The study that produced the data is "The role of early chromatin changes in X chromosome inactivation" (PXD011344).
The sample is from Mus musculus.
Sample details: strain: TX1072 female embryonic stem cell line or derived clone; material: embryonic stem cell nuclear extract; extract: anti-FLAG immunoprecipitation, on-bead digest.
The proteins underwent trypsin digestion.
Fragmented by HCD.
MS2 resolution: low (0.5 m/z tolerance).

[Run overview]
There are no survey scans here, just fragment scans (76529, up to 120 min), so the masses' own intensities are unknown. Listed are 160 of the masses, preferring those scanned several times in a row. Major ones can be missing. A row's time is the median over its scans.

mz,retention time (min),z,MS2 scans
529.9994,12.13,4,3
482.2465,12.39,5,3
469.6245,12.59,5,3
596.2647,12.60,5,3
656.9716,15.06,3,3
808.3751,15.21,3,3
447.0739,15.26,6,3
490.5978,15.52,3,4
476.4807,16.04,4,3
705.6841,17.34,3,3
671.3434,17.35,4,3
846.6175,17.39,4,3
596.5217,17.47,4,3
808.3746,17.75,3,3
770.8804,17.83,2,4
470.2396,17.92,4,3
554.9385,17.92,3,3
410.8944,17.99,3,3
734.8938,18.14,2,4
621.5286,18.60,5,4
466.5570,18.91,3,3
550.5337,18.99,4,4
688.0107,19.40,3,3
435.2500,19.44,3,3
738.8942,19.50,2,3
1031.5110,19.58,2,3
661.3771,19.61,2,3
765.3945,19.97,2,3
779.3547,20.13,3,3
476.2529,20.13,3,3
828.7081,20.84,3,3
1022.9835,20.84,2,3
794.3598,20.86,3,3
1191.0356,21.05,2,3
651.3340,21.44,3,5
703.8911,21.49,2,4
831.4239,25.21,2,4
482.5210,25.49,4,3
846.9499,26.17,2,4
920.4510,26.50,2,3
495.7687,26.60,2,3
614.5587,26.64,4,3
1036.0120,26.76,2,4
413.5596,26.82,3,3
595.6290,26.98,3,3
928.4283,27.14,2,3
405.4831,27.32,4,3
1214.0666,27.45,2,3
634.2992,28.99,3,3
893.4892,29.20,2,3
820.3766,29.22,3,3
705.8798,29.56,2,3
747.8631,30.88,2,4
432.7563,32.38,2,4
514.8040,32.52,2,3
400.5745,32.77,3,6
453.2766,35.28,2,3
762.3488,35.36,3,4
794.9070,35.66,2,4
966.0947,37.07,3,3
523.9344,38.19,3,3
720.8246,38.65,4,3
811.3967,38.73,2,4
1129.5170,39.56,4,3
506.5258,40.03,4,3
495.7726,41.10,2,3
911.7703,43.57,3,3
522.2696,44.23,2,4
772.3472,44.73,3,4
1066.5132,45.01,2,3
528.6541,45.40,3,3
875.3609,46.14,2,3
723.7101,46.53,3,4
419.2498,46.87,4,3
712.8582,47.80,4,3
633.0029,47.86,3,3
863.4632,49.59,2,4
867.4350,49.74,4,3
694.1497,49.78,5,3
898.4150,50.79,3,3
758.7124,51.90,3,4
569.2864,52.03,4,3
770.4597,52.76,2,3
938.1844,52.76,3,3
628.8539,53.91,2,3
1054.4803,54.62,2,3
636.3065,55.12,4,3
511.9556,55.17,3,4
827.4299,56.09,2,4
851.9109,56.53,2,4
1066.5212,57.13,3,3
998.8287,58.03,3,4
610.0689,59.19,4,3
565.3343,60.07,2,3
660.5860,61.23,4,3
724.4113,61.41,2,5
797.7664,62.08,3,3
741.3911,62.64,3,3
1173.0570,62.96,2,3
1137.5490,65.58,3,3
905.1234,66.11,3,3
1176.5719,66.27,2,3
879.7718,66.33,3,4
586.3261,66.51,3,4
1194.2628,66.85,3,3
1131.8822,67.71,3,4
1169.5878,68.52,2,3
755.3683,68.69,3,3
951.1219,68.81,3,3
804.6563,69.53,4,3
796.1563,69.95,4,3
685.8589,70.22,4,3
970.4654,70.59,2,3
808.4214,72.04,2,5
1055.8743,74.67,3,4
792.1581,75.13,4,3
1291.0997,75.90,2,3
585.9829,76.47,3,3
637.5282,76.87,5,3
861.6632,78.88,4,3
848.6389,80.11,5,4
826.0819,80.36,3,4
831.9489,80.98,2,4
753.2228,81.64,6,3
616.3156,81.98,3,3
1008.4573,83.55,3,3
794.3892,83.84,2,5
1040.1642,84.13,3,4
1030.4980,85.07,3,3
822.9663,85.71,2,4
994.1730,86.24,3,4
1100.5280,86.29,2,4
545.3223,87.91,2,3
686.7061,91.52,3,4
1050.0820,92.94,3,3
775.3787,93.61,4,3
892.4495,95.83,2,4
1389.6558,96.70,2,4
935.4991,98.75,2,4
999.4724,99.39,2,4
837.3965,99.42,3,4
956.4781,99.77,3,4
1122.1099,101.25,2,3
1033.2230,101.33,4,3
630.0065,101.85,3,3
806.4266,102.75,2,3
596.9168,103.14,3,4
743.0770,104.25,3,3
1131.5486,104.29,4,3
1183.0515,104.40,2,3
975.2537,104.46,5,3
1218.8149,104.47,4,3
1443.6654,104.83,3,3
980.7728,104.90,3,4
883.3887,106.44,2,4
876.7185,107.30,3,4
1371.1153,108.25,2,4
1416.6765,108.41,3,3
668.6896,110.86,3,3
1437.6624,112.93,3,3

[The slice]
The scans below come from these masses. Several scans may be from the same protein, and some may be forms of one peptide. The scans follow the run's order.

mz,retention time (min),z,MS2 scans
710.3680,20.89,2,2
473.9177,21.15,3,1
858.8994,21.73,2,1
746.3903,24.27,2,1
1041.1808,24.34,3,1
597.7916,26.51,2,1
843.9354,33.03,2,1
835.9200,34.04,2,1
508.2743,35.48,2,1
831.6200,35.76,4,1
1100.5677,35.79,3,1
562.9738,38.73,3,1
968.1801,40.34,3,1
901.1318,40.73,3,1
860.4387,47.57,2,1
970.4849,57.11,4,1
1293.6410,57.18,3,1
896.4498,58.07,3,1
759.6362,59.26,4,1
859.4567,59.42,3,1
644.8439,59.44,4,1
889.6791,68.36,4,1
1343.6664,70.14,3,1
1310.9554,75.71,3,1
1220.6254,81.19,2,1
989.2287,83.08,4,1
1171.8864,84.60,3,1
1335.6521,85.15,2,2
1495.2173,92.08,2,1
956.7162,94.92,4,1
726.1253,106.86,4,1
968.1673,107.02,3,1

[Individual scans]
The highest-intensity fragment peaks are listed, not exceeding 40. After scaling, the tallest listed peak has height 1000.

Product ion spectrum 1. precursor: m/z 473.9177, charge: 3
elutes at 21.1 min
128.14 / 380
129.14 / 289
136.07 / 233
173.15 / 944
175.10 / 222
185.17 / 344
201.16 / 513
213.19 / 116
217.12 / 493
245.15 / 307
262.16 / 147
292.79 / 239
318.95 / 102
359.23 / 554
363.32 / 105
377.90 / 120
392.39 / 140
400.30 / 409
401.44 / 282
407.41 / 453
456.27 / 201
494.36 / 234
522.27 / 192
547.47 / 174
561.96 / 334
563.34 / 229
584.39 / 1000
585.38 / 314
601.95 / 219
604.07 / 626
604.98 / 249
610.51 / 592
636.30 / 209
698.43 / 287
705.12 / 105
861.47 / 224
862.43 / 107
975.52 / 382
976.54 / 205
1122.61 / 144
Top candidate: VTPFNYNPSPRK
Certainty: 99%
Labelled peaks:
| m/z | ion |
|---|---|
| 584.39 | y5 |
| 173.15 | a2 |
| 610.51 | y10^2 |
| 201.16 | b2 |
| 407.41 | y10^3 |
| 400.30 | y3 |
| 975.52 | y8 |
| 561.96 | y9^2 |
| 585.38 | y5 13C |
| 698.43 | y6 |
| 292.79 | y5^2 |
| 136.07 | immonium Y |
| 861.47 | y7 |
| 976.54 | y8 13C |
| 1122.61 | y9 |
| 862.43 | y7 13C |

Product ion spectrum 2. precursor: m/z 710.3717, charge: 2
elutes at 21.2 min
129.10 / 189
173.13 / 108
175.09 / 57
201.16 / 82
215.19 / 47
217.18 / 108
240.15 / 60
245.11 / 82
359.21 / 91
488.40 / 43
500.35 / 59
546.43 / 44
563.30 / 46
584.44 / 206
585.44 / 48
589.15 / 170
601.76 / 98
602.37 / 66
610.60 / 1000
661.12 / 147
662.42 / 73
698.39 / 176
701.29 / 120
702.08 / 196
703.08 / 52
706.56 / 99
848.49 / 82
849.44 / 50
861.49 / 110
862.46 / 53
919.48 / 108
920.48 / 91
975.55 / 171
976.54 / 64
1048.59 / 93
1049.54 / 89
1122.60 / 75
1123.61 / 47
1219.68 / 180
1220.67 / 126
Same neutral mass as scan 1, at another charge and at about the same time. Recurring here: scan 1's b2, y5, y6, y7, y8, y9 and y10^2.
Top candidate: VTPFNYNPSPRK
Certainty: 99%
Labelled peaks:
| m/z | ion |
|---|---|
| 610.60 | y10^2 |
| 584.44 | y5 |
| 129.10 | y1-H2O |
| 1219.68 | y10 |
| 698.39 | y6 |
| 975.55 | y8 |
| 661.12 | y11^2 |
| 1220.67 | y10 13C |
| 701.29 | p-H2O^2 |
| 861.49 | y7 |
| 173.13 | a2 |
| 201.16 | b2 |
| 1122.60 | y9 |
| 976.54 | y8 13C |
| 862.46 | y7 13C |
| 585.44 | y5 13C |
| 1123.61 | y9 13C |
| 488.40 | y8^2 |

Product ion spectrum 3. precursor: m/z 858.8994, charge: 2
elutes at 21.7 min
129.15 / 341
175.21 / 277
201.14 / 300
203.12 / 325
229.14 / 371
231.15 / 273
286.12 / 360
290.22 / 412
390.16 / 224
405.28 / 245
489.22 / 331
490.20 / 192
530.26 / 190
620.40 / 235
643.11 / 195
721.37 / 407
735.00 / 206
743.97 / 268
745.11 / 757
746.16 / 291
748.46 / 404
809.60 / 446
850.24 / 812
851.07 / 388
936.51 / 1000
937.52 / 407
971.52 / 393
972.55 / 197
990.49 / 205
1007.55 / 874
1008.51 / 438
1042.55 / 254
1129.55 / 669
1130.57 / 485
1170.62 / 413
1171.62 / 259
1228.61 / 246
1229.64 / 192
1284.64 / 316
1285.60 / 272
Top candidate: VMEEVSAIHTSQDDR
Certainty: 99%
Labelled peaks:
| m/z | ion |
|---|---|
| 850.24 | p-H2O^2 |
| 1129.55 | y10 |
| 1130.57 | y10 13C |
| 809.60 | y14^2 |
| 290.22 | y2 |
| 721.37 | y6 |
| 971.52 | y8 |
| 489.22 | b4 |
| 203.12 | a2 |
| 175.21 | y1 |
| 231.15 | b2 |
| 743.97 | y13^2 |
| 1042.55 | y9 |
| 1228.61 | y11 |
| 405.28 | y3 |
| 620.40 | y5 |
| 735.00 | y13-H2O^2 |
| 972.55 | y8 13C |
| 1229.64 | y11 13C |

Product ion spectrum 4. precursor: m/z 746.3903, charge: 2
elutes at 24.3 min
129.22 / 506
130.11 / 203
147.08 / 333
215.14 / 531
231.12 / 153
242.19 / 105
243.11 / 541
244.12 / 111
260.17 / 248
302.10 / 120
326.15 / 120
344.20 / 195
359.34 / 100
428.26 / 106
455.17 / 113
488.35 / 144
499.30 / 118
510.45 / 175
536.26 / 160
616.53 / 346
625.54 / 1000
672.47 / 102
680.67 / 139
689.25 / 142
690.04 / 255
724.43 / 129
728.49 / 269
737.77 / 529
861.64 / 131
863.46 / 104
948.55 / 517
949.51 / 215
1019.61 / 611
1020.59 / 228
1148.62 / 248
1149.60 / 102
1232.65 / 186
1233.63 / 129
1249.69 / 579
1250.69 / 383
Top candidate: LETEASNMKEVLK
Certainty: 99%
Labelled peaks:
| m/z | ion |
|---|---|
| 625.54 | y11^2 |
| 1019.61 | y9 |
| 1249.69 | y11 |
| 243.11 | b2 |
| 215.14 | a2 |
| 737.77 | p-H2O^2 |
| 948.55 | y8 |
| 129.22 | y1-H2O |
| 1250.69 | y11 13C |
| 616.53 | y5 |
| 147.08 | y1 |
| 690.04 | y12^2 |
| 260.17 | y2 |
| 1148.62 | y10 |
| 1020.59 | y9 13C |
| 949.51 | y8 13C |
| 344.20 | b3 |
| 1232.65 | b11 |
| 510.45 | y9^2 |
| 488.35 | y4 |
| 861.64 | y7 |
| 1233.63 | b11 13C |
| 326.15 | b3-H2O |
| 455.17 | b4-H2O |
| 242.19 | y2-H2O |
| 1149.60 | y10 13C |
| 359.34 | y3 |

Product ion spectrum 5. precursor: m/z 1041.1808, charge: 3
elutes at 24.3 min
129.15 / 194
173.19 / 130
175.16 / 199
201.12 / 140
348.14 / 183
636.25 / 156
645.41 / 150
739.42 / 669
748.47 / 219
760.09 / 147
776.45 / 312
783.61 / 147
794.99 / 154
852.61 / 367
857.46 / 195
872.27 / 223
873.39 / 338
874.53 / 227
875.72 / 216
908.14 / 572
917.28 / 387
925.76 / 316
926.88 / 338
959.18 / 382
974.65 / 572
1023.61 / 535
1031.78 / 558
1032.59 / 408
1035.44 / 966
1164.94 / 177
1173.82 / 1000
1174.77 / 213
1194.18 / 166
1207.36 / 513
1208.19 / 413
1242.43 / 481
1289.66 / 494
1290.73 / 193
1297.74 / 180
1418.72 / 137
Top candidate: SIFYQHPVSHGHQGKEPLSVSAVCGSAGNK
Certainty: 90%
Labelled peaks:
| m/z | ion |
|---|---|
| 1173.82 | y24^2 |
| 1035.44 | p-H2O^3 |
| 974.65 | y28^3 |
| 908.14 | b16-H2O^2 |
| 1031.78 | y21^2 |
| 1289.66 | y14 |
| 1242.43 | y25^2 |
| 917.28 | b16^2 |
| 852.61 | b15^2 |
| 873.39 | b7 |
| 925.76 | y27^3 |
| 776.45 | b6 |
| 874.53 | b7 13C |
| 748.47 | a6 |
| 857.46 | y18-H2O^2 |
| 129.15 | y1-H2O |
| 1290.73 | y14 13C |
| 348.14 | b3 |
| 1164.94 | y24-H2O^2 or y24-NH3^2 |
| 1194.18 | b22^2 |
| 636.25 | y7 |
| 645.41 | y14^2 |
| 760.09 | b13^2 |
| 201.12 | b2 |
| 1418.72 | y15 |
| 173.19 | a2 |

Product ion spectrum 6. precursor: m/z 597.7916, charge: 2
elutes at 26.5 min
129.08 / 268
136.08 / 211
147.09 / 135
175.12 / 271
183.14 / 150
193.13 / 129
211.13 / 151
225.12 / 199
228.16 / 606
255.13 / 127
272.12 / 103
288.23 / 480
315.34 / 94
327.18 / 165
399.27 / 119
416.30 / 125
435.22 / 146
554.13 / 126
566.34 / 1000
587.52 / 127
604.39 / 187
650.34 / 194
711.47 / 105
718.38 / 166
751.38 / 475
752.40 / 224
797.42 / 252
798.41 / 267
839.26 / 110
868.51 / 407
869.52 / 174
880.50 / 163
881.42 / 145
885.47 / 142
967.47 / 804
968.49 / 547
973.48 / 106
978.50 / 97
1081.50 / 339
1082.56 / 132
Top candidate: INSEFNSDLR
Certainty: 99%
Labelled peaks:
| m/z | ion |
|---|---|
| 967.47 | y8 |
| 228.16 | b2 |
| 968.49 | y8 13C |
| 288.23 | y2 |
| 751.38 | y6 |
| 1081.50 | y9 |
| 175.12 | y1 |
| 752.40 | y6 13C |
| 604.39 | y5 |
| 880.50 | y7 |
| 211.13 | b2-NH3 |
| 1082.56 | y9 13C |
| 416.30 | a4 |

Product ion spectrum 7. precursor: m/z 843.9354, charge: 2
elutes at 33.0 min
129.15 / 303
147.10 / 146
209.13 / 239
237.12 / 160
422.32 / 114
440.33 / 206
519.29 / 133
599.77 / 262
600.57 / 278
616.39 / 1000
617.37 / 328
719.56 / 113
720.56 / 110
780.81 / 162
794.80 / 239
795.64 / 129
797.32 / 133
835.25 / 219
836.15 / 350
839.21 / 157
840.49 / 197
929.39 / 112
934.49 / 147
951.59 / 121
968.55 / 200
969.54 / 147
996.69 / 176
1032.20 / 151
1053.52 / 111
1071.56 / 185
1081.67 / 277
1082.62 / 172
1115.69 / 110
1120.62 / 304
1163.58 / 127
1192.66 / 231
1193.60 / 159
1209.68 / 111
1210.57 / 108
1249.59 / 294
Top candidate: VGSSFQLQSHPPFQK
Certainty: 99%
Labelled peaks:
| m/z | ion |
|---|---|
| 616.39 | y5 |
| 617.37 | y5 13C |
| 129.15 | a2 |
| 1081.67 | y9 |
| 1192.66 | y10-NH3 |
| 835.25 | p-H2O^2 |
| 968.55 | y8 |
| 840.49 | y7 |
| 1071.56 | b10 |
| 1082.62 | y9 13C |
| 1193.60 | y10-NH3 13C |
| 969.54 | y8 13C |
| 934.49 | b9 |
| 147.10 | y1 |
| 519.29 | y4 |
| 951.59 | y8-NH3 |
| 422.32 | y3 |
| 719.56 | b7 |
| 1053.52 | b10-H2O |
| 1209.68 | y10 |

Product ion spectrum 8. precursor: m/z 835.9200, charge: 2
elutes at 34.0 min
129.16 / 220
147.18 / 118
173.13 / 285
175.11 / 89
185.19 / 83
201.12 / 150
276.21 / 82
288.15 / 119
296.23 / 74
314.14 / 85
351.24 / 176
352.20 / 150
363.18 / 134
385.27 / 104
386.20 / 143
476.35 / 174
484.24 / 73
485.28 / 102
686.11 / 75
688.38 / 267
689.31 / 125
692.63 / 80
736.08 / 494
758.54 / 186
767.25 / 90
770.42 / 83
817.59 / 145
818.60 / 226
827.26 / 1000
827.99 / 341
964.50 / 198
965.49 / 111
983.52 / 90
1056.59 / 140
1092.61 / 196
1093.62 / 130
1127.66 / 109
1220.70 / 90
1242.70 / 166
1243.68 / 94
Top candidate: TVSYQKEFPDLSEK
Certainty: 99%
Labelled peaks:
| m/z | ion |
|---|---|
| 827.26 | p-H2O^2 |
| 736.08 | y12^2 |
| 173.13 | a2 |
| 688.38 | y6 |
| 129.16 | y1-H2O |
| 964.50 | y8 |
| 1092.61 | y9 |
| 476.35 | y4 |
| 201.12 | b2 |
| 363.18 | y3 |
| 1093.62 | y9 13C |
| 288.15 | b3 |
| 147.18 | y1 |
| 983.52 | b8 |
| 1220.70 | y10 |
| 276.21 | y2 |
| 692.63 | y11^2 |

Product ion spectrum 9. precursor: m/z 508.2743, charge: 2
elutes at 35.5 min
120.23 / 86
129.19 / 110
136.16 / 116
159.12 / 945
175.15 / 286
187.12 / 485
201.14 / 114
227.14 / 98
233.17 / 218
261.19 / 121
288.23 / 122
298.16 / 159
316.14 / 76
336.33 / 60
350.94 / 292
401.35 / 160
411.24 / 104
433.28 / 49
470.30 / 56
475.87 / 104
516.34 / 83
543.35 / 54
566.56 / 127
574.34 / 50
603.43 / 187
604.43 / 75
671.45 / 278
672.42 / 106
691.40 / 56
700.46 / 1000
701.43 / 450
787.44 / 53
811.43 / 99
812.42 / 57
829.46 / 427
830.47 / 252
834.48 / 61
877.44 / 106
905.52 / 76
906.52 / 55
Top candidate: SVEPSDLIR
Certainty: 99%
Labelled peaks:
| m/z | ion |
|---|---|
| 700.46 | y6 |
| 159.12 | a2 |
| 187.12 | b2 |
| 701.43 | y6 13C |
| 829.46 | y7 |
| 350.94 | y6^2 |
| 175.15 | y1 |
| 830.47 | y7 13C |
| 603.43 | y5 |
| 401.35 | y3 |
| 298.16 | b3-H2O |
| 288.23 | y2 |
| 811.43 | y7-H2O |
| 516.34 | y4 |
| 316.14 | b3 |
| 604.43 | y5 13C |

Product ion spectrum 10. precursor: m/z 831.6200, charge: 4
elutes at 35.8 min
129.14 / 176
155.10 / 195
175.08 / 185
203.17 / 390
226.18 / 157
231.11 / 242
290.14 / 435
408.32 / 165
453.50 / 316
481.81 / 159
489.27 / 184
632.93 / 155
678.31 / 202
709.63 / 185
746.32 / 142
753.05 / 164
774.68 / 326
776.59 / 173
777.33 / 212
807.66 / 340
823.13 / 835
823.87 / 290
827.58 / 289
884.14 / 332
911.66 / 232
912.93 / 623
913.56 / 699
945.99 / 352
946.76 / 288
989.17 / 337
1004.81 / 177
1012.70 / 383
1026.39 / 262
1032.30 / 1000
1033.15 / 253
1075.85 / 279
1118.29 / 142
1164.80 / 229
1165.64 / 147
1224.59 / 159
Compared with scan 3, this peptide measures about 1606.67 Da heavier. The peaks in common include that scan's b2, b4, y1 and y2.
Top candidate: VMEEVSAIHTSQDDRSSASTTEFHCVADDR
Certainty: 99%
Labelled peaks:
| m/z | ion |
|---|---|
| 912.93 | y25^3 |
| 290.14 | y2 |
| 203.17 | a2 |
| 945.99 | y26^3 |
| 989.17 | y27^3 |
| 884.14 | y24^3 |
| 1075.85 | y29^3 |
| 231.11 | b2 |
| 1164.80 | y21^2 |
| 678.31 | y6 |
| 175.08 | y1 |
| 489.27 | b4 |
| 408.32 | y7^2 |
| 481.81 | y8^2 |
| 746.32 | b7 |

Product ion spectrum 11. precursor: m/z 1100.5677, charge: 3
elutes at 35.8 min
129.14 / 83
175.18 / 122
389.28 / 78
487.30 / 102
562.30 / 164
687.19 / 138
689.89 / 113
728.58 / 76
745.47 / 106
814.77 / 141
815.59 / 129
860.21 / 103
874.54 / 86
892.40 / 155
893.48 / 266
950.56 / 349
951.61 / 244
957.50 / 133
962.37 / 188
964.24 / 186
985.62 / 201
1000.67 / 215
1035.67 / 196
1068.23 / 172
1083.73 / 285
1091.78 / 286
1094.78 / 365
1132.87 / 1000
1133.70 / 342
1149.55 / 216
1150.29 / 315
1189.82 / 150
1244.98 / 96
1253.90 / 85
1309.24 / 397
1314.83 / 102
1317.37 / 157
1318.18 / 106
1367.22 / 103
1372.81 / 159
Top candidate: FASSSSVQQ[+0.9840]IPASHGKDAQPVLLPYKPSGSSK
Certainty: 30%
Alternative assignments: FASSSSVQ[+0.9840]QIPASHGKDAQPVLLPYKPSGSSK 25%; FASSSSVQQIPASHGKDAQ[+0.9840]PVLLPYKPSGSSK 20%; other 25%
The fragments leave the site open.
Labelled peaks for the first candidate:
| m/z | ion |
|---|---|
| 1132.87 | y22^2 |
| 1094.78 | p-H2O^3 |
| 950.56 | y9 |
| 951.61 | y9 13C |
| 562.30 | y6 |
| 1372.81 | y13 |
| 687.19 | y13^2 |
| 1367.22 | y26^2 |
| 1253.90 | y24^2 |
| 129.14 | y1-H2O |

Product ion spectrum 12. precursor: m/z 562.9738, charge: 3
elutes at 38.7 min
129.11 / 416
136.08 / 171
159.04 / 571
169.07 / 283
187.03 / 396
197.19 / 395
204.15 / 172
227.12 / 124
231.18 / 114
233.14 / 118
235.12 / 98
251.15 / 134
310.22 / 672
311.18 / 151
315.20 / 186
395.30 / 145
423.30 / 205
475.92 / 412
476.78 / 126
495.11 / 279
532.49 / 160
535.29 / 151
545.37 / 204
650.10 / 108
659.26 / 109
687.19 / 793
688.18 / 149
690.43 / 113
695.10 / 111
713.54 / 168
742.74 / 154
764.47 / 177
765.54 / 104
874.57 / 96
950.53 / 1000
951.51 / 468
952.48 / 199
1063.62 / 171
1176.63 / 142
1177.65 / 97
Top candidate: DAQPVLLPYKPSGSSK
Certainty: 90%
Labelled peaks:
| m/z | ion |
|---|---|
| 950.53 | y9 |
| 687.19 | y13^2 |
| 159.04 | a2 |
| 951.51 | y9 13C |
| 129.11 | y1-H2O |
| 475.92 | y9^2 |
| 187.03 | b2 |
| 169.07 | b2-H2O |
| 545.37 | y6-NH3 |
| 315.20 | b3 |
| 1063.62 | y10 |
| 136.08 | immonium Y |
| 532.49 | y10^2 |
| 395.30 | b4-NH3 |
| 1176.63 | y11 |
| 233.14 | y5^2 |
| 690.43 | y7 |
| 1177.65 | y11 13C |

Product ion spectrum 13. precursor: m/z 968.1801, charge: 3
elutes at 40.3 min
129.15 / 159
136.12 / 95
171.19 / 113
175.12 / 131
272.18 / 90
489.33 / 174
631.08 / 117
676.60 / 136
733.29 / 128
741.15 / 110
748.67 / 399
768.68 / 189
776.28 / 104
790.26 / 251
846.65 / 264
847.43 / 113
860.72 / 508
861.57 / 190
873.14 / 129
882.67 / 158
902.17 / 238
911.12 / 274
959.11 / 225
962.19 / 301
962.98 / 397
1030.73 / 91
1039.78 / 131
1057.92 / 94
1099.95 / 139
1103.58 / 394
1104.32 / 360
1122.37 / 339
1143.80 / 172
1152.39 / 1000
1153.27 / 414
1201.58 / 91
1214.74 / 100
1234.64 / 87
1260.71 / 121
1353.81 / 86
Top candidate: TALNSLPKEGKGPEERPSSVLSSLSYR
Certainty: 90%
Labelled peaks:
| m/z | ion |
|---|---|
| 1152.39 | y21^2 |
| 1103.58 | y20^2 |
| 962.19 | p-H2O^3 |
| 911.12 | y25^3 |
| 768.68 | y21^3 |
| 882.67 | y16^2 |
| 676.60 | y12^2 |
| 1039.78 | b20^2 or y19^2 |
| 175.12 | y1 |
| 741.15 | y13^2 |
| 776.28 | b15^2 |
| 136.12 | immonium Y |
| 1030.73 | b20-H2O^2 or y19-H2O^2 |

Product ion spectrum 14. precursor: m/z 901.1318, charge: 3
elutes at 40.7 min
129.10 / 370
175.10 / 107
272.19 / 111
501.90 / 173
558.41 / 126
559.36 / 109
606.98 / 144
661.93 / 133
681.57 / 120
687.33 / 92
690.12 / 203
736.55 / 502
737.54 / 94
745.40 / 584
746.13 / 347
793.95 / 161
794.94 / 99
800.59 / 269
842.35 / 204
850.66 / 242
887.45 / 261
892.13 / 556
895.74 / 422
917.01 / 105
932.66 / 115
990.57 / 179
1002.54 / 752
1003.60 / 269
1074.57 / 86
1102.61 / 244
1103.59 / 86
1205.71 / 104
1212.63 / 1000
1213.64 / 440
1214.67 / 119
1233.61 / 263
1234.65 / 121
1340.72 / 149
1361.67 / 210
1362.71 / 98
Top candidate: IRSNSEISSQMKQPLPTNMPSISR
Certainty: 99%
Labelled peaks:
| m/z | ion |
|---|---|
| 1212.63 | y11 |
| 1002.54 | y9 |
| 745.40 | b13^2 |
| 736.55 | b13-H2O^2 |
| 1213.64 | y11 13C |
| 800.59 | y14^2 or b7 |
| 1003.60 | y9 13C |
| 1233.61 | b11 |
| 887.45 | b8 |
| 1102.61 | b10 |
| 850.66 | b15^2 |
| 1361.67 | b12 |
| 501.90 | y9^2 |
| 793.95 | b14^2 |
| 1340.72 | y12 |
| 606.98 | y11^2 |
| 661.93 | y12-H2O^2 |
| 558.41 | b5 or y10^2 |
| 1234.65 | b11 13C |
| 681.57 | b12^2 |
| 559.36 | y5 |
| 175.10 | y1 |
| 1362.71 | b12 13C |
| 687.33 | b6 |
| 1103.59 | b10 13C |
| 1074.57 | a10 |

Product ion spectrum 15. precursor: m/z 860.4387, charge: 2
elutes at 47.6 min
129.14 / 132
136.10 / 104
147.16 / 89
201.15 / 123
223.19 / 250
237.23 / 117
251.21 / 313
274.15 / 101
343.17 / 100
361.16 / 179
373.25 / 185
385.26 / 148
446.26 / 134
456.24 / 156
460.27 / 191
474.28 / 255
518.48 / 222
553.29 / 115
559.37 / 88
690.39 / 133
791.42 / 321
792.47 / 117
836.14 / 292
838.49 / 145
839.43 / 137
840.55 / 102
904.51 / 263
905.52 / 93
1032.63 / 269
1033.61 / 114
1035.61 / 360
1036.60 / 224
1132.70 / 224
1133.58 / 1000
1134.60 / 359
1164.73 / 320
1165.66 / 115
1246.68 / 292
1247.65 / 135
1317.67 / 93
Top candidate: LSSDAITQITTESPEK
Certainty: 99%
Labelled peaks:
| m/z | ion |
|---|---|
| 1133.58 | y10 |
| 1134.60 | y10 13C |
| 791.42 | y7 |
| 1246.68 | y11 |
| 1032.63 | y9 |
| 904.51 | y8 |
| 474.28 | b5 |
| 460.27 | y4 |
| 373.25 | y3 |
| 456.24 | b5-H2O |
| 385.26 | b4-H2O |
| 1247.65 | y11 13C |
| 446.26 | a5 |
| 690.39 | y6 |
| 129.14 | y1-H2O |
| 201.15 | b2 |
| 792.47 | y7 13C |
| 1033.61 | y9 13C |
| 1317.67 | y12 |
| 905.52 | y8 13C |
| 147.16 | y1 |
| 559.37 | a6 |

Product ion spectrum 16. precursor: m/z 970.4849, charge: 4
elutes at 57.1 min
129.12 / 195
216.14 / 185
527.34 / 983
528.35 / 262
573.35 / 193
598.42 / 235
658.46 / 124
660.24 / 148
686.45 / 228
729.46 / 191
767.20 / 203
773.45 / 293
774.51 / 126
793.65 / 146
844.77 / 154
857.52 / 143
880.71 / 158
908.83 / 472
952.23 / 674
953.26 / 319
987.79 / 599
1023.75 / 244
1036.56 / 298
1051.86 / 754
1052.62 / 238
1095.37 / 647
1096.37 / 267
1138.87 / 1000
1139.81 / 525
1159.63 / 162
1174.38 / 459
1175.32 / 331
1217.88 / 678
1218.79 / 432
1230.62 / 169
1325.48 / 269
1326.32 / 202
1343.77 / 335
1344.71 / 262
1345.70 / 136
Top candidate: IKESDISPTGMASQSASSGAASGAESKPLIYQMAPPVSK
Certainty: 99%
Labelled peaks:
| m/z | ion |
|---|---|
| 1138.87 | y23^2 |
| 527.34 | y5 |
| 1051.86 | y21^2 |
| 1217.88 | y25^2 |
| 952.23 | y18^2 |
| 1095.37 | y22^2 |
| 987.79 | y19^2 |
| 908.83 | y17^2 or b19-H2O^2 |
| 1174.38 | y24^2 |
| 1343.77 | y12 |
| 1036.56 | y32^3 |
| 773.45 | b7 |
| 1325.48 | y27^2 |
| 1344.71 | y12 13C |
| 528.35 | y5 13C |
| 598.42 | y6 |
| 686.45 | b6 |
| 767.20 | b15^2 |
| 129.12 | y1-H2O |
| 573.35 | b5 |
| 729.46 | y7 |
| 216.14 | y2-H2O or y4^2 |
| 1230.62 | b12 |
| 1159.63 | b11 |
| 844.77 | y15^2 |
| 857.52 | y8 |
| 774.51 | b7 13C |
| 658.46 | a6 |

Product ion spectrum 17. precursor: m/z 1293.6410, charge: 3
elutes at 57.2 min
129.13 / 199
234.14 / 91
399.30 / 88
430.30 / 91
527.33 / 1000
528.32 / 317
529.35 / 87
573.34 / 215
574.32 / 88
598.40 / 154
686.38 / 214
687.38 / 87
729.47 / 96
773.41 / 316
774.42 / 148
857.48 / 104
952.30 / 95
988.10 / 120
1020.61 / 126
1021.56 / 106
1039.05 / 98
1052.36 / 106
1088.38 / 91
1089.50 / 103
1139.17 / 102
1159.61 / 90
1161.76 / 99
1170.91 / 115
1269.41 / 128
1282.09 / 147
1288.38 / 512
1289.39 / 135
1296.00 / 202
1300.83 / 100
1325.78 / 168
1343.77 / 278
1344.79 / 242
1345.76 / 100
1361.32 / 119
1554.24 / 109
Same neutral mass as scan 16, at another charge and at about the same time. Shared peaks include scan 16's b7, b11, y5, y6, y7, y8, y12 and y18^2.
Top candidate: IKESDISPTGMASQSASSGAASGAESKPLIYQMAPPVSK
Certainty: 90%
Labelled peaks:
| m/z | ion |
|---|---|
| 527.33 | y5 |
| 528.32 | y5 13C |
| 773.41 | b7 |
| 1343.77 | y12 |
| 1344.79 | y12 13C |
| 573.34 | b5 |
| 686.38 | b6 |
| 129.13 | y1-H2O |
| 598.40 | y6 |
| 774.42 | b7 13C |
| 1282.09 | y26^2 |
| 1020.61 | y9 |
| 1554.24 | y32^2 |
| 857.48 | y8 |
| 729.47 | y7 |
| 952.30 | y18^2 |
| 234.14 | y2 |
| 430.30 | y4 |
| 1159.61 | b11 |
| 574.32 | b5 13C |
| 687.38 | b6 13C |

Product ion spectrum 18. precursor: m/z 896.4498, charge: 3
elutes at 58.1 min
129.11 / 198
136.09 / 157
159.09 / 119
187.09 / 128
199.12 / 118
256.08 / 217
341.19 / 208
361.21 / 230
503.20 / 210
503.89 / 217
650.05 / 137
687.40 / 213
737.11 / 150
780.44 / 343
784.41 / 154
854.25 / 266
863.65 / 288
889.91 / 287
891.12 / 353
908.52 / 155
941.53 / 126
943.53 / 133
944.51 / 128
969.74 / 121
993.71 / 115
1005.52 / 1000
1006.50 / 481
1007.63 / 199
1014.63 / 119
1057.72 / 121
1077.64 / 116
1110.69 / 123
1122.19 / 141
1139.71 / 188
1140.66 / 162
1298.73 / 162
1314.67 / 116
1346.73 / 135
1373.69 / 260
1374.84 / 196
Top candidate: VSSGLGQADQISGLPTGIPGTYSHSEK via the M+1 peak
Certainty: 90%
Labelled peaks:
| m/z | ion |
|---|---|
| 1005.52 | y9 |
| 1006.50 | y9 13C |
| 889.91 | b19^2 |
| 1373.69 | y13 |
| 256.08 | b3-H2O |
| 687.40 | y13^2 |
| 503.20 | y9^2 |
| 129.11 | y1-H2O |
| 1374.84 | y13 13C |
| 136.09 | immonium Y |
| 908.52 | y8 |
| 1122.19 | y22^2 |
| 943.53 | b10 |
| 187.09 | b2 |
| 159.09 | a2 |

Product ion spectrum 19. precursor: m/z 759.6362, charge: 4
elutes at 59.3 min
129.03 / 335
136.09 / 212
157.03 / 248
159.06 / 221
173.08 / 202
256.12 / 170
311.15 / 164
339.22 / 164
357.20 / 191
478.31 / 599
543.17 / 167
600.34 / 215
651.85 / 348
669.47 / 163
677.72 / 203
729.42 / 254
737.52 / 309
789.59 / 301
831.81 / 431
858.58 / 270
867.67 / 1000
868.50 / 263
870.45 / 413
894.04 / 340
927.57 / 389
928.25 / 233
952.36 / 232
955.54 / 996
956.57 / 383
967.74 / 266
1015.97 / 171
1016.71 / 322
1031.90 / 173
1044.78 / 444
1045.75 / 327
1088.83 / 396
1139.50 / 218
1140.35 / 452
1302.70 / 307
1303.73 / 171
Top candidate: VGVTADSQCSGPSLGVFKPHIPEEQISPR
Certainty: 99%
Labelled peaks:
| m/z | ion |
|---|---|
| 867.67 | y15^2 or b18^2 |
| 955.54 | y8 |
| 478.31 | y8^2 |
| 1044.78 | y19^2 |
| 831.81 | y23^3 |
| 870.45 | y24^3 |
| 927.57 | y26^3 |
| 956.57 | y8 13C |
| 651.85 | b14^2 |
| 894.04 | y25^3 |
| 1302.70 | y11 |
| 789.59 | y13^2 |
| 967.74 | y17^2 |
| 729.42 | y6 |
| 157.03 | b2 or y1-H2O |
| 1139.50 | y21^2 |
| 600.34 | y5 |
| 677.72 | y18^3 |
| 357.20 | b4 |
| 1303.73 | y11 13C |
| 1015.97 | y18^2 |
| 256.12 | b3 |
| 339.22 | b4-H2O |

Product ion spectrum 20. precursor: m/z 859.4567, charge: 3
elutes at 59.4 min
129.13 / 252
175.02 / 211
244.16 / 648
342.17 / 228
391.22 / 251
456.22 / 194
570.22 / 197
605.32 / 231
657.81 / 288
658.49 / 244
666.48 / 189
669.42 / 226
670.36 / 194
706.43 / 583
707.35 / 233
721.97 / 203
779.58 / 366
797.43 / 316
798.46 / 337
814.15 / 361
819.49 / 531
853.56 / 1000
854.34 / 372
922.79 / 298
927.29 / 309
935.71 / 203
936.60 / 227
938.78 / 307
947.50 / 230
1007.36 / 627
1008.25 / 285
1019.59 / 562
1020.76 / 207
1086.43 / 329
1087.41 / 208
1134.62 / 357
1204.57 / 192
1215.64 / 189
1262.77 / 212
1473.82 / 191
Top candidate: RLTLKDSIGGTGDQDSLLTTLSER
Certainty: 90%
Labelled peaks:
| m/z | ion |
|---|---|
| 853.56 | p-H2O^3 |
| 706.43 | y6 |
| 1019.59 | y9 |
| 819.49 | y7 |
| 779.58 | b15^2 |
| 814.15 | b16-H2O^2 |
| 1134.62 | y10 |
| 927.29 | b18-H2O^2 |
| 657.81 | b13^2 |
| 129.13 | a1 |
| 391.22 | y3 |
| 707.35 | y6 13C |
| 605.32 | y5 |
| 1262.77 | y11 |
| 175.02 | y1 |
| 1020.76 | y9 13C |
| 721.97 | b14^2 |

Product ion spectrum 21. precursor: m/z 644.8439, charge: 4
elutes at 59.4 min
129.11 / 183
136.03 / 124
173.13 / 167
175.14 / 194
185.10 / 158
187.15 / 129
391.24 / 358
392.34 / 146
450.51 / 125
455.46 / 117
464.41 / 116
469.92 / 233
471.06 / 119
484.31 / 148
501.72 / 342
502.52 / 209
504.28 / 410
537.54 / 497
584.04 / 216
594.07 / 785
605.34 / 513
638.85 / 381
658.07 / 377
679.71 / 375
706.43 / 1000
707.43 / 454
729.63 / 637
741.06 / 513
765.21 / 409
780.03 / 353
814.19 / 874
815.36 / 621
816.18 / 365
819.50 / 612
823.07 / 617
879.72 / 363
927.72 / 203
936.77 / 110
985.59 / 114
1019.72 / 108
The same neutral mass as scan 20, in a different charge state and at about the same time. The peaks in common include scan 20's b13^2, y1, y3, y5, y6, y7 and y9.
Top candidate: RLTLKDSIGGTGDQDSLLTTLSER
Certainty: 99%
Labelled peaks:
| m/z | ion |
|---|---|
| 706.43 | y6 |
| 729.63 | b21^3 |
| 823.07 | b16^2 |
| 819.50 | y7 |
| 605.34 | y5 |
| 707.43 | y6 13C |
| 504.28 | y4 |
| 658.07 | b13^2 |
| 879.72 | b17^2 |
| 391.24 | y3 |
| 927.72 | b8 or b18-NH3^2 |
| 175.14 | y1 |
| 129.11 | a1 |
| 484.31 | b4 |
| 136.03 | b2^2 |
| 455.46 | b8-H2O^2 |
| 464.41 | b8^2 |
| 1019.72 | y9 |

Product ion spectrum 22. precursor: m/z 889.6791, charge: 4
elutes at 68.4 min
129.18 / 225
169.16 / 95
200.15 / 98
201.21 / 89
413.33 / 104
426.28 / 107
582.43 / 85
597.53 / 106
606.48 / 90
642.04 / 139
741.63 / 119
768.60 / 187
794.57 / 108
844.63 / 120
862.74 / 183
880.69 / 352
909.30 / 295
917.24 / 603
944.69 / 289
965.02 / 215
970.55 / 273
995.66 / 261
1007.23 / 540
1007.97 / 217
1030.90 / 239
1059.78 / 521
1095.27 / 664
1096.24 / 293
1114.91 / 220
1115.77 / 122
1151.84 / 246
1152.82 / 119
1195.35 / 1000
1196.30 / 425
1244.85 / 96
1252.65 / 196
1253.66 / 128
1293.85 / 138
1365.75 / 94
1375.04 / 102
Top candidate: GTEAKPGQSNPVSIAETAETCIAERTPFSSSSSSK via the M+1 peak
Certainty: 90%
Labelled peaks:
| m/z | ion |
|---|---|
| 1195.35 | y23^2 |
| 1095.27 | y21^2 |
| 1059.78 | y20^2 |
| 909.30 | y17^2 |
| 944.69 | y18^2 |
| 970.55 | b10 |
| 1151.84 | y22^2 |
| 129.18 | y1-H2O |
| 862.74 | y25^3 |
| 844.63 | y16^2 |
| 1244.85 | y24^2 |
| 606.48 | y17^3 |
| 582.43 | y6 |

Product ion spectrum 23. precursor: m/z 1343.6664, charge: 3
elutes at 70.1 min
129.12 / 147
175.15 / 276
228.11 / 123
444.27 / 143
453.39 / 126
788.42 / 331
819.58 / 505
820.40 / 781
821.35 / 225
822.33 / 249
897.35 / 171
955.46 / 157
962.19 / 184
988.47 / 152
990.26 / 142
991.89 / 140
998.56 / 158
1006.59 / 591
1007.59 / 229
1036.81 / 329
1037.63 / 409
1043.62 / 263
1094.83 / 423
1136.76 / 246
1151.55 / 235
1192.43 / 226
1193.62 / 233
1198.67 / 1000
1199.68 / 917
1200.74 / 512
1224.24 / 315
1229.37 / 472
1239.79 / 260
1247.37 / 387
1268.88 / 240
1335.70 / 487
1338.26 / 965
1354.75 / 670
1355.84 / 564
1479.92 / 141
Top candidate: LNSFVQVEAPEQKGTEAKPGQSNPVSIAETAETCIAER
Certainty: 90%
Labelled peaks:
| m/z | ion |
|---|---|
| 788.42 | b7 |
| 1036.81 | y20^2 |
| 175.15 | y1 |
| 1136.76 | y22^2 |
| 1193.62 | y11 |
| 1192.43 | y23-H2O^2 or y23-NH3^2 |
| 988.47 | b9 or y19^2 |
| 444.27 | b4-H2O |
| 228.11 | b2 |

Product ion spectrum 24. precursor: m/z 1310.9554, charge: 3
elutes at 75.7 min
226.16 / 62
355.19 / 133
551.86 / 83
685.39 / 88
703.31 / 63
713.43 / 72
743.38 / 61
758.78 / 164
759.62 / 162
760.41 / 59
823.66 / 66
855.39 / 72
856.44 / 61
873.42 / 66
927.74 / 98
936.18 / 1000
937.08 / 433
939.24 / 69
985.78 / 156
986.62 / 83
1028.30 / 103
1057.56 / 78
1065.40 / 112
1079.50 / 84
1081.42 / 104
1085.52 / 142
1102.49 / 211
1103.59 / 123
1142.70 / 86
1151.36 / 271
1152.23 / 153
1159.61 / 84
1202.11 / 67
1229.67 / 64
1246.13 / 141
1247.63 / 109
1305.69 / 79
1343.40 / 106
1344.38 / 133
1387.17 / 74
Top candidate: EVGCSNLGISQASPSSLPSFVPQEPTSEPEYHSSNLR
Certainty: 90%
Labelled peaks:
| m/z | ion |
|---|---|
| 936.18 | y16^2 |
| 1151.36 | y20^2 |
| 1102.49 | y9 or y19^2 |
| 758.78 | y13^2 |
| 1085.52 | y9-NH3 |
| 1247.63 | b25-H2O^2 |
| 1343.40 | b14 or y24^2 |
| 1079.50 | b22^2 |
| 1159.61 | b12 |
| 551.86 | y9^2 |
| 713.43 | y6 |
| 823.66 | y14^2 |
| 873.42 | b9 |
| 703.31 | b7 |
| 743.38 | b8-NH3 |

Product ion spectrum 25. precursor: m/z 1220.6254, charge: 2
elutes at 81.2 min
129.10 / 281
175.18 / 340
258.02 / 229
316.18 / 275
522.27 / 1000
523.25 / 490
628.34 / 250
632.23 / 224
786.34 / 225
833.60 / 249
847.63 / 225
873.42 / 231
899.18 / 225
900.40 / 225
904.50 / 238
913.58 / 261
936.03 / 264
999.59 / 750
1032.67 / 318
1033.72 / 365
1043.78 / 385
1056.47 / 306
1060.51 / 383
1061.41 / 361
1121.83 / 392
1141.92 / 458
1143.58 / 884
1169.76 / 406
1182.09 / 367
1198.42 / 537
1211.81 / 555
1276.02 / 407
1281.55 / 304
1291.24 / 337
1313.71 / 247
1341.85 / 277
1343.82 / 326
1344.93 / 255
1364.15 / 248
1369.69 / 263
Top candidate: AIQEGANSIVSSLHQAAAAAACLSR via the M+1 peak
Certainty: 90%
Labelled peaks:
| m/z | ion |
|---|---|
| 999.59 | y21^2 |
| 1169.76 | y12 |
| 175.18 | y1 |
| 1032.67 | y11 |
| 1369.69 | y14 |
| 833.60 | y9 |
| 904.50 | y10 |

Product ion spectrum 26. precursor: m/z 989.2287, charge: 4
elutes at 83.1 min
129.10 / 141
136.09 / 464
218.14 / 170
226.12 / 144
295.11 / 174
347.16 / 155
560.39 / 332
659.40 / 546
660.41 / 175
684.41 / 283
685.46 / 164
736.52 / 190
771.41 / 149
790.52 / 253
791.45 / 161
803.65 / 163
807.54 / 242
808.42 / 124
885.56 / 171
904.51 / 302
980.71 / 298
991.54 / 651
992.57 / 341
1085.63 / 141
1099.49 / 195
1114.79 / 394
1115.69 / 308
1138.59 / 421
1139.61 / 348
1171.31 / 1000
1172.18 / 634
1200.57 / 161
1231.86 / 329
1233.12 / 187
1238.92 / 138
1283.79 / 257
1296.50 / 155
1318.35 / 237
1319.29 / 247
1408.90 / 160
Top candidate: KQNSLLSEGQDYELEEVQHIPQSYFSNMVNVEAK
Certainty: 99%
Labelled peaks:
| m/z | ion |
|---|---|
| 1171.31 | b20^2 |
| 991.54 | y9 |
| 659.40 | y6 |
| 136.09 | immonium Y |
| 1138.59 | y10 |
| 1114.79 | b19^2 |
| 1139.61 | y10 13C |
| 992.57 | y9 13C |
| 560.39 | y5 |
| 1231.86 | y21^2 |
| 904.51 | y8 |
| 684.41 | b6 |
| 1283.79 | b22^2 |
| 790.52 | y7 |
| 807.54 | y14^2 |
| 1318.35 | b23-H2O^2 |
| 1099.49 | b28^3 |
| 660.41 | y6 13C |
| 218.14 | y2 |
| 685.46 | b6 13C |
| 803.65 | b14^2 |
| 791.45 | y7 13C |
| 1200.57 | b11 |
| 1408.90 | b24^2 |
| 1296.50 | y22^2 |
| 347.16 | y3 |
| 771.41 | b7 |
| 129.10 | y1-H2O or b2^2 |
| 1085.63 | b10 |

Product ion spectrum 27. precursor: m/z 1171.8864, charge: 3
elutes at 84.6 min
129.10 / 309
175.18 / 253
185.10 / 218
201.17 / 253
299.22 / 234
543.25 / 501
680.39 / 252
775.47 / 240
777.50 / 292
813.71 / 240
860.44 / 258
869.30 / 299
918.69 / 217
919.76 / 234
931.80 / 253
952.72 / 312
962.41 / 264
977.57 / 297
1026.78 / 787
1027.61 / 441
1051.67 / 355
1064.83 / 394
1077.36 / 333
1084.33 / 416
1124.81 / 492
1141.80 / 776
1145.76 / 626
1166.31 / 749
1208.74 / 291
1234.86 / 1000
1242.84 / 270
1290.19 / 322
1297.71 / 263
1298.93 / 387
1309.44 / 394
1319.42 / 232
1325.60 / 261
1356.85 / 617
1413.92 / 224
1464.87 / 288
Top candidate: LSLGQSCLDEWDDGASVALSEAHSQFSHPSLAR
Certainty: 90%
Labelled peaks:
| m/z | ion |
|---|---|
| 1234.86 | y23^2 |
| 1026.78 | y20^2 |
| 1141.80 | y22^2 |
| 1166.31 | p-H2O^3 |
| 1356.85 | y25^2 |
| 543.25 | y5 |
| 1124.81 | b22^2 |
| 1084.33 | y21^2 |
| 1298.93 | y24^2 |
| 869.30 | y16^2 |
| 777.50 | y14^2 |
| 1464.87 | y27^2 |
| 962.41 | y18^2 |
| 860.44 | y16-H2O^2 or y24-H2O^3 |
| 201.17 | b2 |
| 175.18 | y1 |
| 680.39 | y6 |
| 918.69 | y17^2 |

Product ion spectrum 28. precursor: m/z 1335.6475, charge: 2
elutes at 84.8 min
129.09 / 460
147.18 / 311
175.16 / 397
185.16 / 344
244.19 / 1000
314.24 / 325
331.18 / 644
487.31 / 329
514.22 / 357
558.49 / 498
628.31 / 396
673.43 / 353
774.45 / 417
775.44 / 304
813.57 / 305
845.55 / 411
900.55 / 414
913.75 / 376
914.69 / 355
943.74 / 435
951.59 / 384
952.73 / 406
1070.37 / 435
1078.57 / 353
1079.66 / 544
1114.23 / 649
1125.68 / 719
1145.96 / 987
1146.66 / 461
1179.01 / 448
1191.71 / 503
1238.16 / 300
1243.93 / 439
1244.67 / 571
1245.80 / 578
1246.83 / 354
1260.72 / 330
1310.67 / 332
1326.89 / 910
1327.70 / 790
Top candidate: ALEAELDAQHLSETFDNIDNLSPK
Certainty: 99%
Labelled peaks:
| m/z | ion |
|---|---|
| 244.19 | y2 |
| 1326.89 | p-H2O^2 |
| 1114.23 | b20^2 |
| 331.18 | y3 |
| 1191.71 | b11 |
| 558.49 | y5 |
| 129.09 | y1-H2O |
| 1243.93 | y22^2 |
| 900.55 | y8 |
| 514.22 | b5 |
| 1078.57 | b10 |
| 673.43 | y6 |
| 185.16 | b2 |
| 1260.72 | b12-H2O |
| 314.24 | b3 |
| 147.18 | y1 |
| 813.57 | b8 |

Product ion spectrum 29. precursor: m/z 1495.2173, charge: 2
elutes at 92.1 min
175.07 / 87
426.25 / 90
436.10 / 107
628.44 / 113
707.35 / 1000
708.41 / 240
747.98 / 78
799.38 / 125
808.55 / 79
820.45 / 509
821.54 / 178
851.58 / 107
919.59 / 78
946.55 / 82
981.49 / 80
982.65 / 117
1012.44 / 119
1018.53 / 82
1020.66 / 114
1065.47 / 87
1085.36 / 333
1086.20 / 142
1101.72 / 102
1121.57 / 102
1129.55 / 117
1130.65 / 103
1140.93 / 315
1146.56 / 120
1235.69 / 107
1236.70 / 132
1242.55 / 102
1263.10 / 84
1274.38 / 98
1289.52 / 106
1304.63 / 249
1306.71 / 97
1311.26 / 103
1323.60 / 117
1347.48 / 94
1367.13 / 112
Top candidate: SDNFNTGNMTVLSPYLNTTVLPSSSSSR
Certainty: 90%
Labelled peaks:
| m/z | ion |
|---|---|
| 707.35 | y7 |
| 820.45 | y8 |
| 708.41 | y7 13C |
| 821.54 | y8 13C |
| 1020.66 | y10 |
| 436.10 | y4 or a4 |
| 1235.69 | y12 |
| 1121.57 | y11 |
| 1065.47 | b10-NH3 |
| 175.07 | a2 or y1 |
| 981.49 | b9 |
| 919.59 | y9 |

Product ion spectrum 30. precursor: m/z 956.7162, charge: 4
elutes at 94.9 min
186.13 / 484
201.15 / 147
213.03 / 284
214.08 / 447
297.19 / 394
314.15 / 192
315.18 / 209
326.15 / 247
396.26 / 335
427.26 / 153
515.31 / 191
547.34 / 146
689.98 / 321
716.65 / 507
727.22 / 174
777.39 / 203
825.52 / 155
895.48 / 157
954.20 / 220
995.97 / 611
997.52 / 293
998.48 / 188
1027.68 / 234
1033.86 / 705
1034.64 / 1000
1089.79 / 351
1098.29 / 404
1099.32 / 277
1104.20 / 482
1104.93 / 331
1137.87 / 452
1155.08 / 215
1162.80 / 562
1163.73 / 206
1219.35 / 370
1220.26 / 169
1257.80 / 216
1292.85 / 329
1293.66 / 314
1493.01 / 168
Top candidate: NVTVTPDLPSCIFLEQPELFEESHTPHTDLQMR
Certainty: 90%
Labelled peaks:
| m/z | ion |
|---|---|
| 1033.86 | y17^2 |
| 1162.80 | y19^2 |
| 186.13 | a2 |
| 1104.20 | y28^3 |
| 1137.87 | y29^3 |
| 214.08 | b2 |
| 1098.29 | y18^2 or y9 |
| 297.19 | b3-H2O |
| 1219.35 | y20^2 |
| 396.26 | b4-H2O |
| 1292.85 | y21^2 |
| 689.98 | y17^3 |
| 997.52 | y8 |
| 315.18 | b3 |
| 515.31 | b5 |
| 998.48 | y8 13C |
| 727.22 | b7 |
| 1493.01 | y25^2 |
| 547.34 | y4 |

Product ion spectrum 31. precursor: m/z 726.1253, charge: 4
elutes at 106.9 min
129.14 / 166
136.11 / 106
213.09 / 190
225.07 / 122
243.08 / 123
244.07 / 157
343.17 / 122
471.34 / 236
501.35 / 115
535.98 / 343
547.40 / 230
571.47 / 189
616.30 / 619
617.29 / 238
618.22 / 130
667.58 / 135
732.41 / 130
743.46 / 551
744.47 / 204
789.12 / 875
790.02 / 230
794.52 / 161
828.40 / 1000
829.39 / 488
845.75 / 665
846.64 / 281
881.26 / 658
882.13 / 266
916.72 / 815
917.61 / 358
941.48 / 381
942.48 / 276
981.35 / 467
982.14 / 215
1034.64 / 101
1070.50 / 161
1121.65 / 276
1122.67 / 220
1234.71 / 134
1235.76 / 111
Top candidate: HSYLDPDLEAAINEVLSYKPVPFQR
Certainty: 99%
Labelled peaks:
| m/z | ion |
|---|---|
| 828.40 | b7 |
| 789.12 | y13^2 |
| 916.72 | y16^2 |
| 845.75 | y14^2 |
| 881.26 | y15^2 |
| 616.30 | b5 |
| 743.46 | y6 |
| 829.39 | b7 13C |
| 981.35 | y17^2 |
| 941.48 | b8 |
| 535.98 | b9^2 |
| 942.48 | b8 13C |
| 1121.65 | y9 |
| 617.29 | b5 13C |
| 471.34 | b8^2 |
| 547.40 | y4 |
| 1122.67 | y9 13C |
| 744.47 | y6 13C |
| 571.47 | b10^2 |
| 1070.50 | b9 |
| 667.58 | y11^2 |
| 1234.71 | y10 |
| 732.41 | y12^2 |
| 225.07 | b2 |
| 501.35 | b4 |
| 1235.76 | y10 13C |
| 136.11 | immonium Y |
| 1034.64 | y8 |

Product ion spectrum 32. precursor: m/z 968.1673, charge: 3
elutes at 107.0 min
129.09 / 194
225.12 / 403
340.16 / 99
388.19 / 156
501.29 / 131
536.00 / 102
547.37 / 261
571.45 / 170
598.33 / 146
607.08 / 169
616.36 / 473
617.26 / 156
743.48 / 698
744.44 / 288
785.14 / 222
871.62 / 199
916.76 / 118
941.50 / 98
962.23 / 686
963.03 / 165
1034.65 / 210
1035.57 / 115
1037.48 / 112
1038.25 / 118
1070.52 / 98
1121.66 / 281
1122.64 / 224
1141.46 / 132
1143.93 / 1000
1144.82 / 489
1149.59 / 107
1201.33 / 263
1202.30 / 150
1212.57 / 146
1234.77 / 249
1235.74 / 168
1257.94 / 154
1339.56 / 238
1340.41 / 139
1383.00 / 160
Top candidate: HSYLDPDLEAAINEVLSYKPVPFQR via the M+1 peak
Certainty: 98%
Labelled peaks:
| m/z | ion |
|---|---|
| 1143.93 | y20^2 |
| 743.48 | y6 |
| 962.23 | p-H2O^3 |
| 616.36 | b5 |
| 225.12 | b2 |
| 744.44 | y6 13C |
| 1121.66 | y9 |
| 1201.33 | y21^2 |
| 547.37 | y4 |
| 1234.77 | y10 |
| 1339.56 | y23^2 |
| 1122.64 | y9 13C |
| 785.14 | b14^2 |
| 1034.65 | y8 |
| 871.62 | y7 |
| 571.45 | b10^2 |
| 607.08 | b11^2 |
| 1235.74 | y10 13C |
| 1383.00 | y24^2 |
| 388.19 | b3 |
| 617.26 | b5 13C |
| 1257.94 | y22^2 |
| 1212.57 | b11 |
| 598.33 | b5-H2O |
| 1141.46 | b10 |
| 501.29 | b4 |
| 916.76 | y16^2 |
| 1035.57 | y8 13C |
| 1037.48 | y18^2 |
| 536.00 | b9^2 |
| 941.50 | b8 |
| 1070.52 | b9 |

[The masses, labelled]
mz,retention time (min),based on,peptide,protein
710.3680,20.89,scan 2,VTPFNYNPSPRK,Apc
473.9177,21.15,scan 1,VTPFNYNPSPRK,Apc
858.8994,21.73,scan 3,VMEEVSAIHTSQDDR,Apc
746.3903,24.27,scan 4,LETEASNMKEVLK,Apc
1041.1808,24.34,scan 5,SIFYQHPVSHGHQGKEPLSVSAVCGSAGNK,Alms1
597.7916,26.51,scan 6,INSEFNSDLR,Alms1
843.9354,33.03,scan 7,VGSSFQLQSHPPFQK,Alms1
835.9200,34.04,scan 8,TVSYQKEFPDLSEK,Alms1
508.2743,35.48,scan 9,SVEPSDLIR,Alms1
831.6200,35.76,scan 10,VMEEVSAIHTSQDDRSSASTTEFHCVADDR,Apc
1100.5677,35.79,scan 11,FASSSSVQQ[+0.9840]IPASHGKDAQPVLLPYKPSGSSK (only a guess),"Alms1, if the peptide is right"
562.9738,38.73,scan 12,DAQPVLLPYKPSGSSK,Alms1
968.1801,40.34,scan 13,TALNSLPKEGKGPEERPSSVLSSLSYR,Myo18a
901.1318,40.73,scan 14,IRSNSEISSQMKQPLPTNMPSISR,Apc
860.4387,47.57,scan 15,LSSDAITQITTESPEK,Alms1
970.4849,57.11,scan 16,IKESDISPTGMASQSASSGAASGAESKPLIYQMAPPVSK,Apc
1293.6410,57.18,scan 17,IKESDISPTGMASQSASSGAASGAESKPLIYQMAPPVSK,Apc
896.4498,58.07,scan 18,VSSGLGQADQISGLPTGIPGTYSHSEK via the M+1 peak,Alms1
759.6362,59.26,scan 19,VGVTADSQCSGPSLGVFKPHIPEEQISPR,Alms1
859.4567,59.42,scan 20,RLTLKDSIGGTGDQDSLLTTLSER,Myo18a
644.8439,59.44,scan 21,RLTLKDSIGGTGDQDSLLTTLSER,Myo18a
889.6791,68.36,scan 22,GTEAKPGQSNPVSIAETAETCIAERTPFSSSSSSK via the M+1 peak,Apc
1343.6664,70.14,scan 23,LNSFVQVEAPEQKGTEAKPGQSNPVSIAETAETCIAER,Apc
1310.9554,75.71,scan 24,EVGCSNLGISQASPSSLPSFVPQEPTSEPEYHSSNLR,Alms1
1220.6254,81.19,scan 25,AIQEGANSIVSSLHQAAAAAACLSR via the M+1 peak,Apc
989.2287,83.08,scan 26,KQNSLLSEGQDYELEEVQHIPQSYFSNMVNVEAK,Alms1
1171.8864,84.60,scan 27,LSLGQSCLDEWDDGASVALSEAHSQFSHPSLAR,Myo18a
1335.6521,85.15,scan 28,ALEAELDAQHLSETFDNIDNLSPK,Apc
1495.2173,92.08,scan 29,SDNFNTGNMTVLSPYLNTTVLPSSSSSR,Apc
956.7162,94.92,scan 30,NVTVTPDLPSCIFLEQPELFEESHTPHTDLQMR,Alms1
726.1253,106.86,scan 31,HSYLDPDLEAAINEVLSYKPVPFQR,Myo18a
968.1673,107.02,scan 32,HSYLDPDLEAAINEVLSYKPVPFQR via the M+1 peak,Myo18a

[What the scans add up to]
- Scans 1, 2, 3, 4, 10, 14, 16, 17, 22, 23, 25, 28 and 29: 11 peptides of Adenomatous polyposis coli protein (Apc, Q61315). These scans cover residues 37-49, 757-780, 809-836, 888-917, 2102-2126, 2203-2226, 2615-2653, 2724-2771 and 2783-2794 of its 2845 residues.
- Scans 5, 6, 7, 8, 9, 12, 15, 18, 19, 24, 26 and 30: 12 peptides of Centrosome-associated protein ALMS1 (Alms1, Q8K4E0). These scans cover residues 360-396, 482-511, 1002-1015, 1330-1356, 1762-1770, 1798-1812, 1890-1918, 2013-2045, 2118-2151, 2212-2221, 2329-2344 and 2389-2404 of its 3251 residues. Scan 11 may belong here too.
- Scans 13, 20, 21, 27, 31 and 32: 4 peptides of Unconventional myosin-XVIIIa (Myo18a, A0A4Y5WWJ7). These scans cover residues 1975-2001, 2003-2026, 2155-2187 and 2217-2241 of its 2409 residues.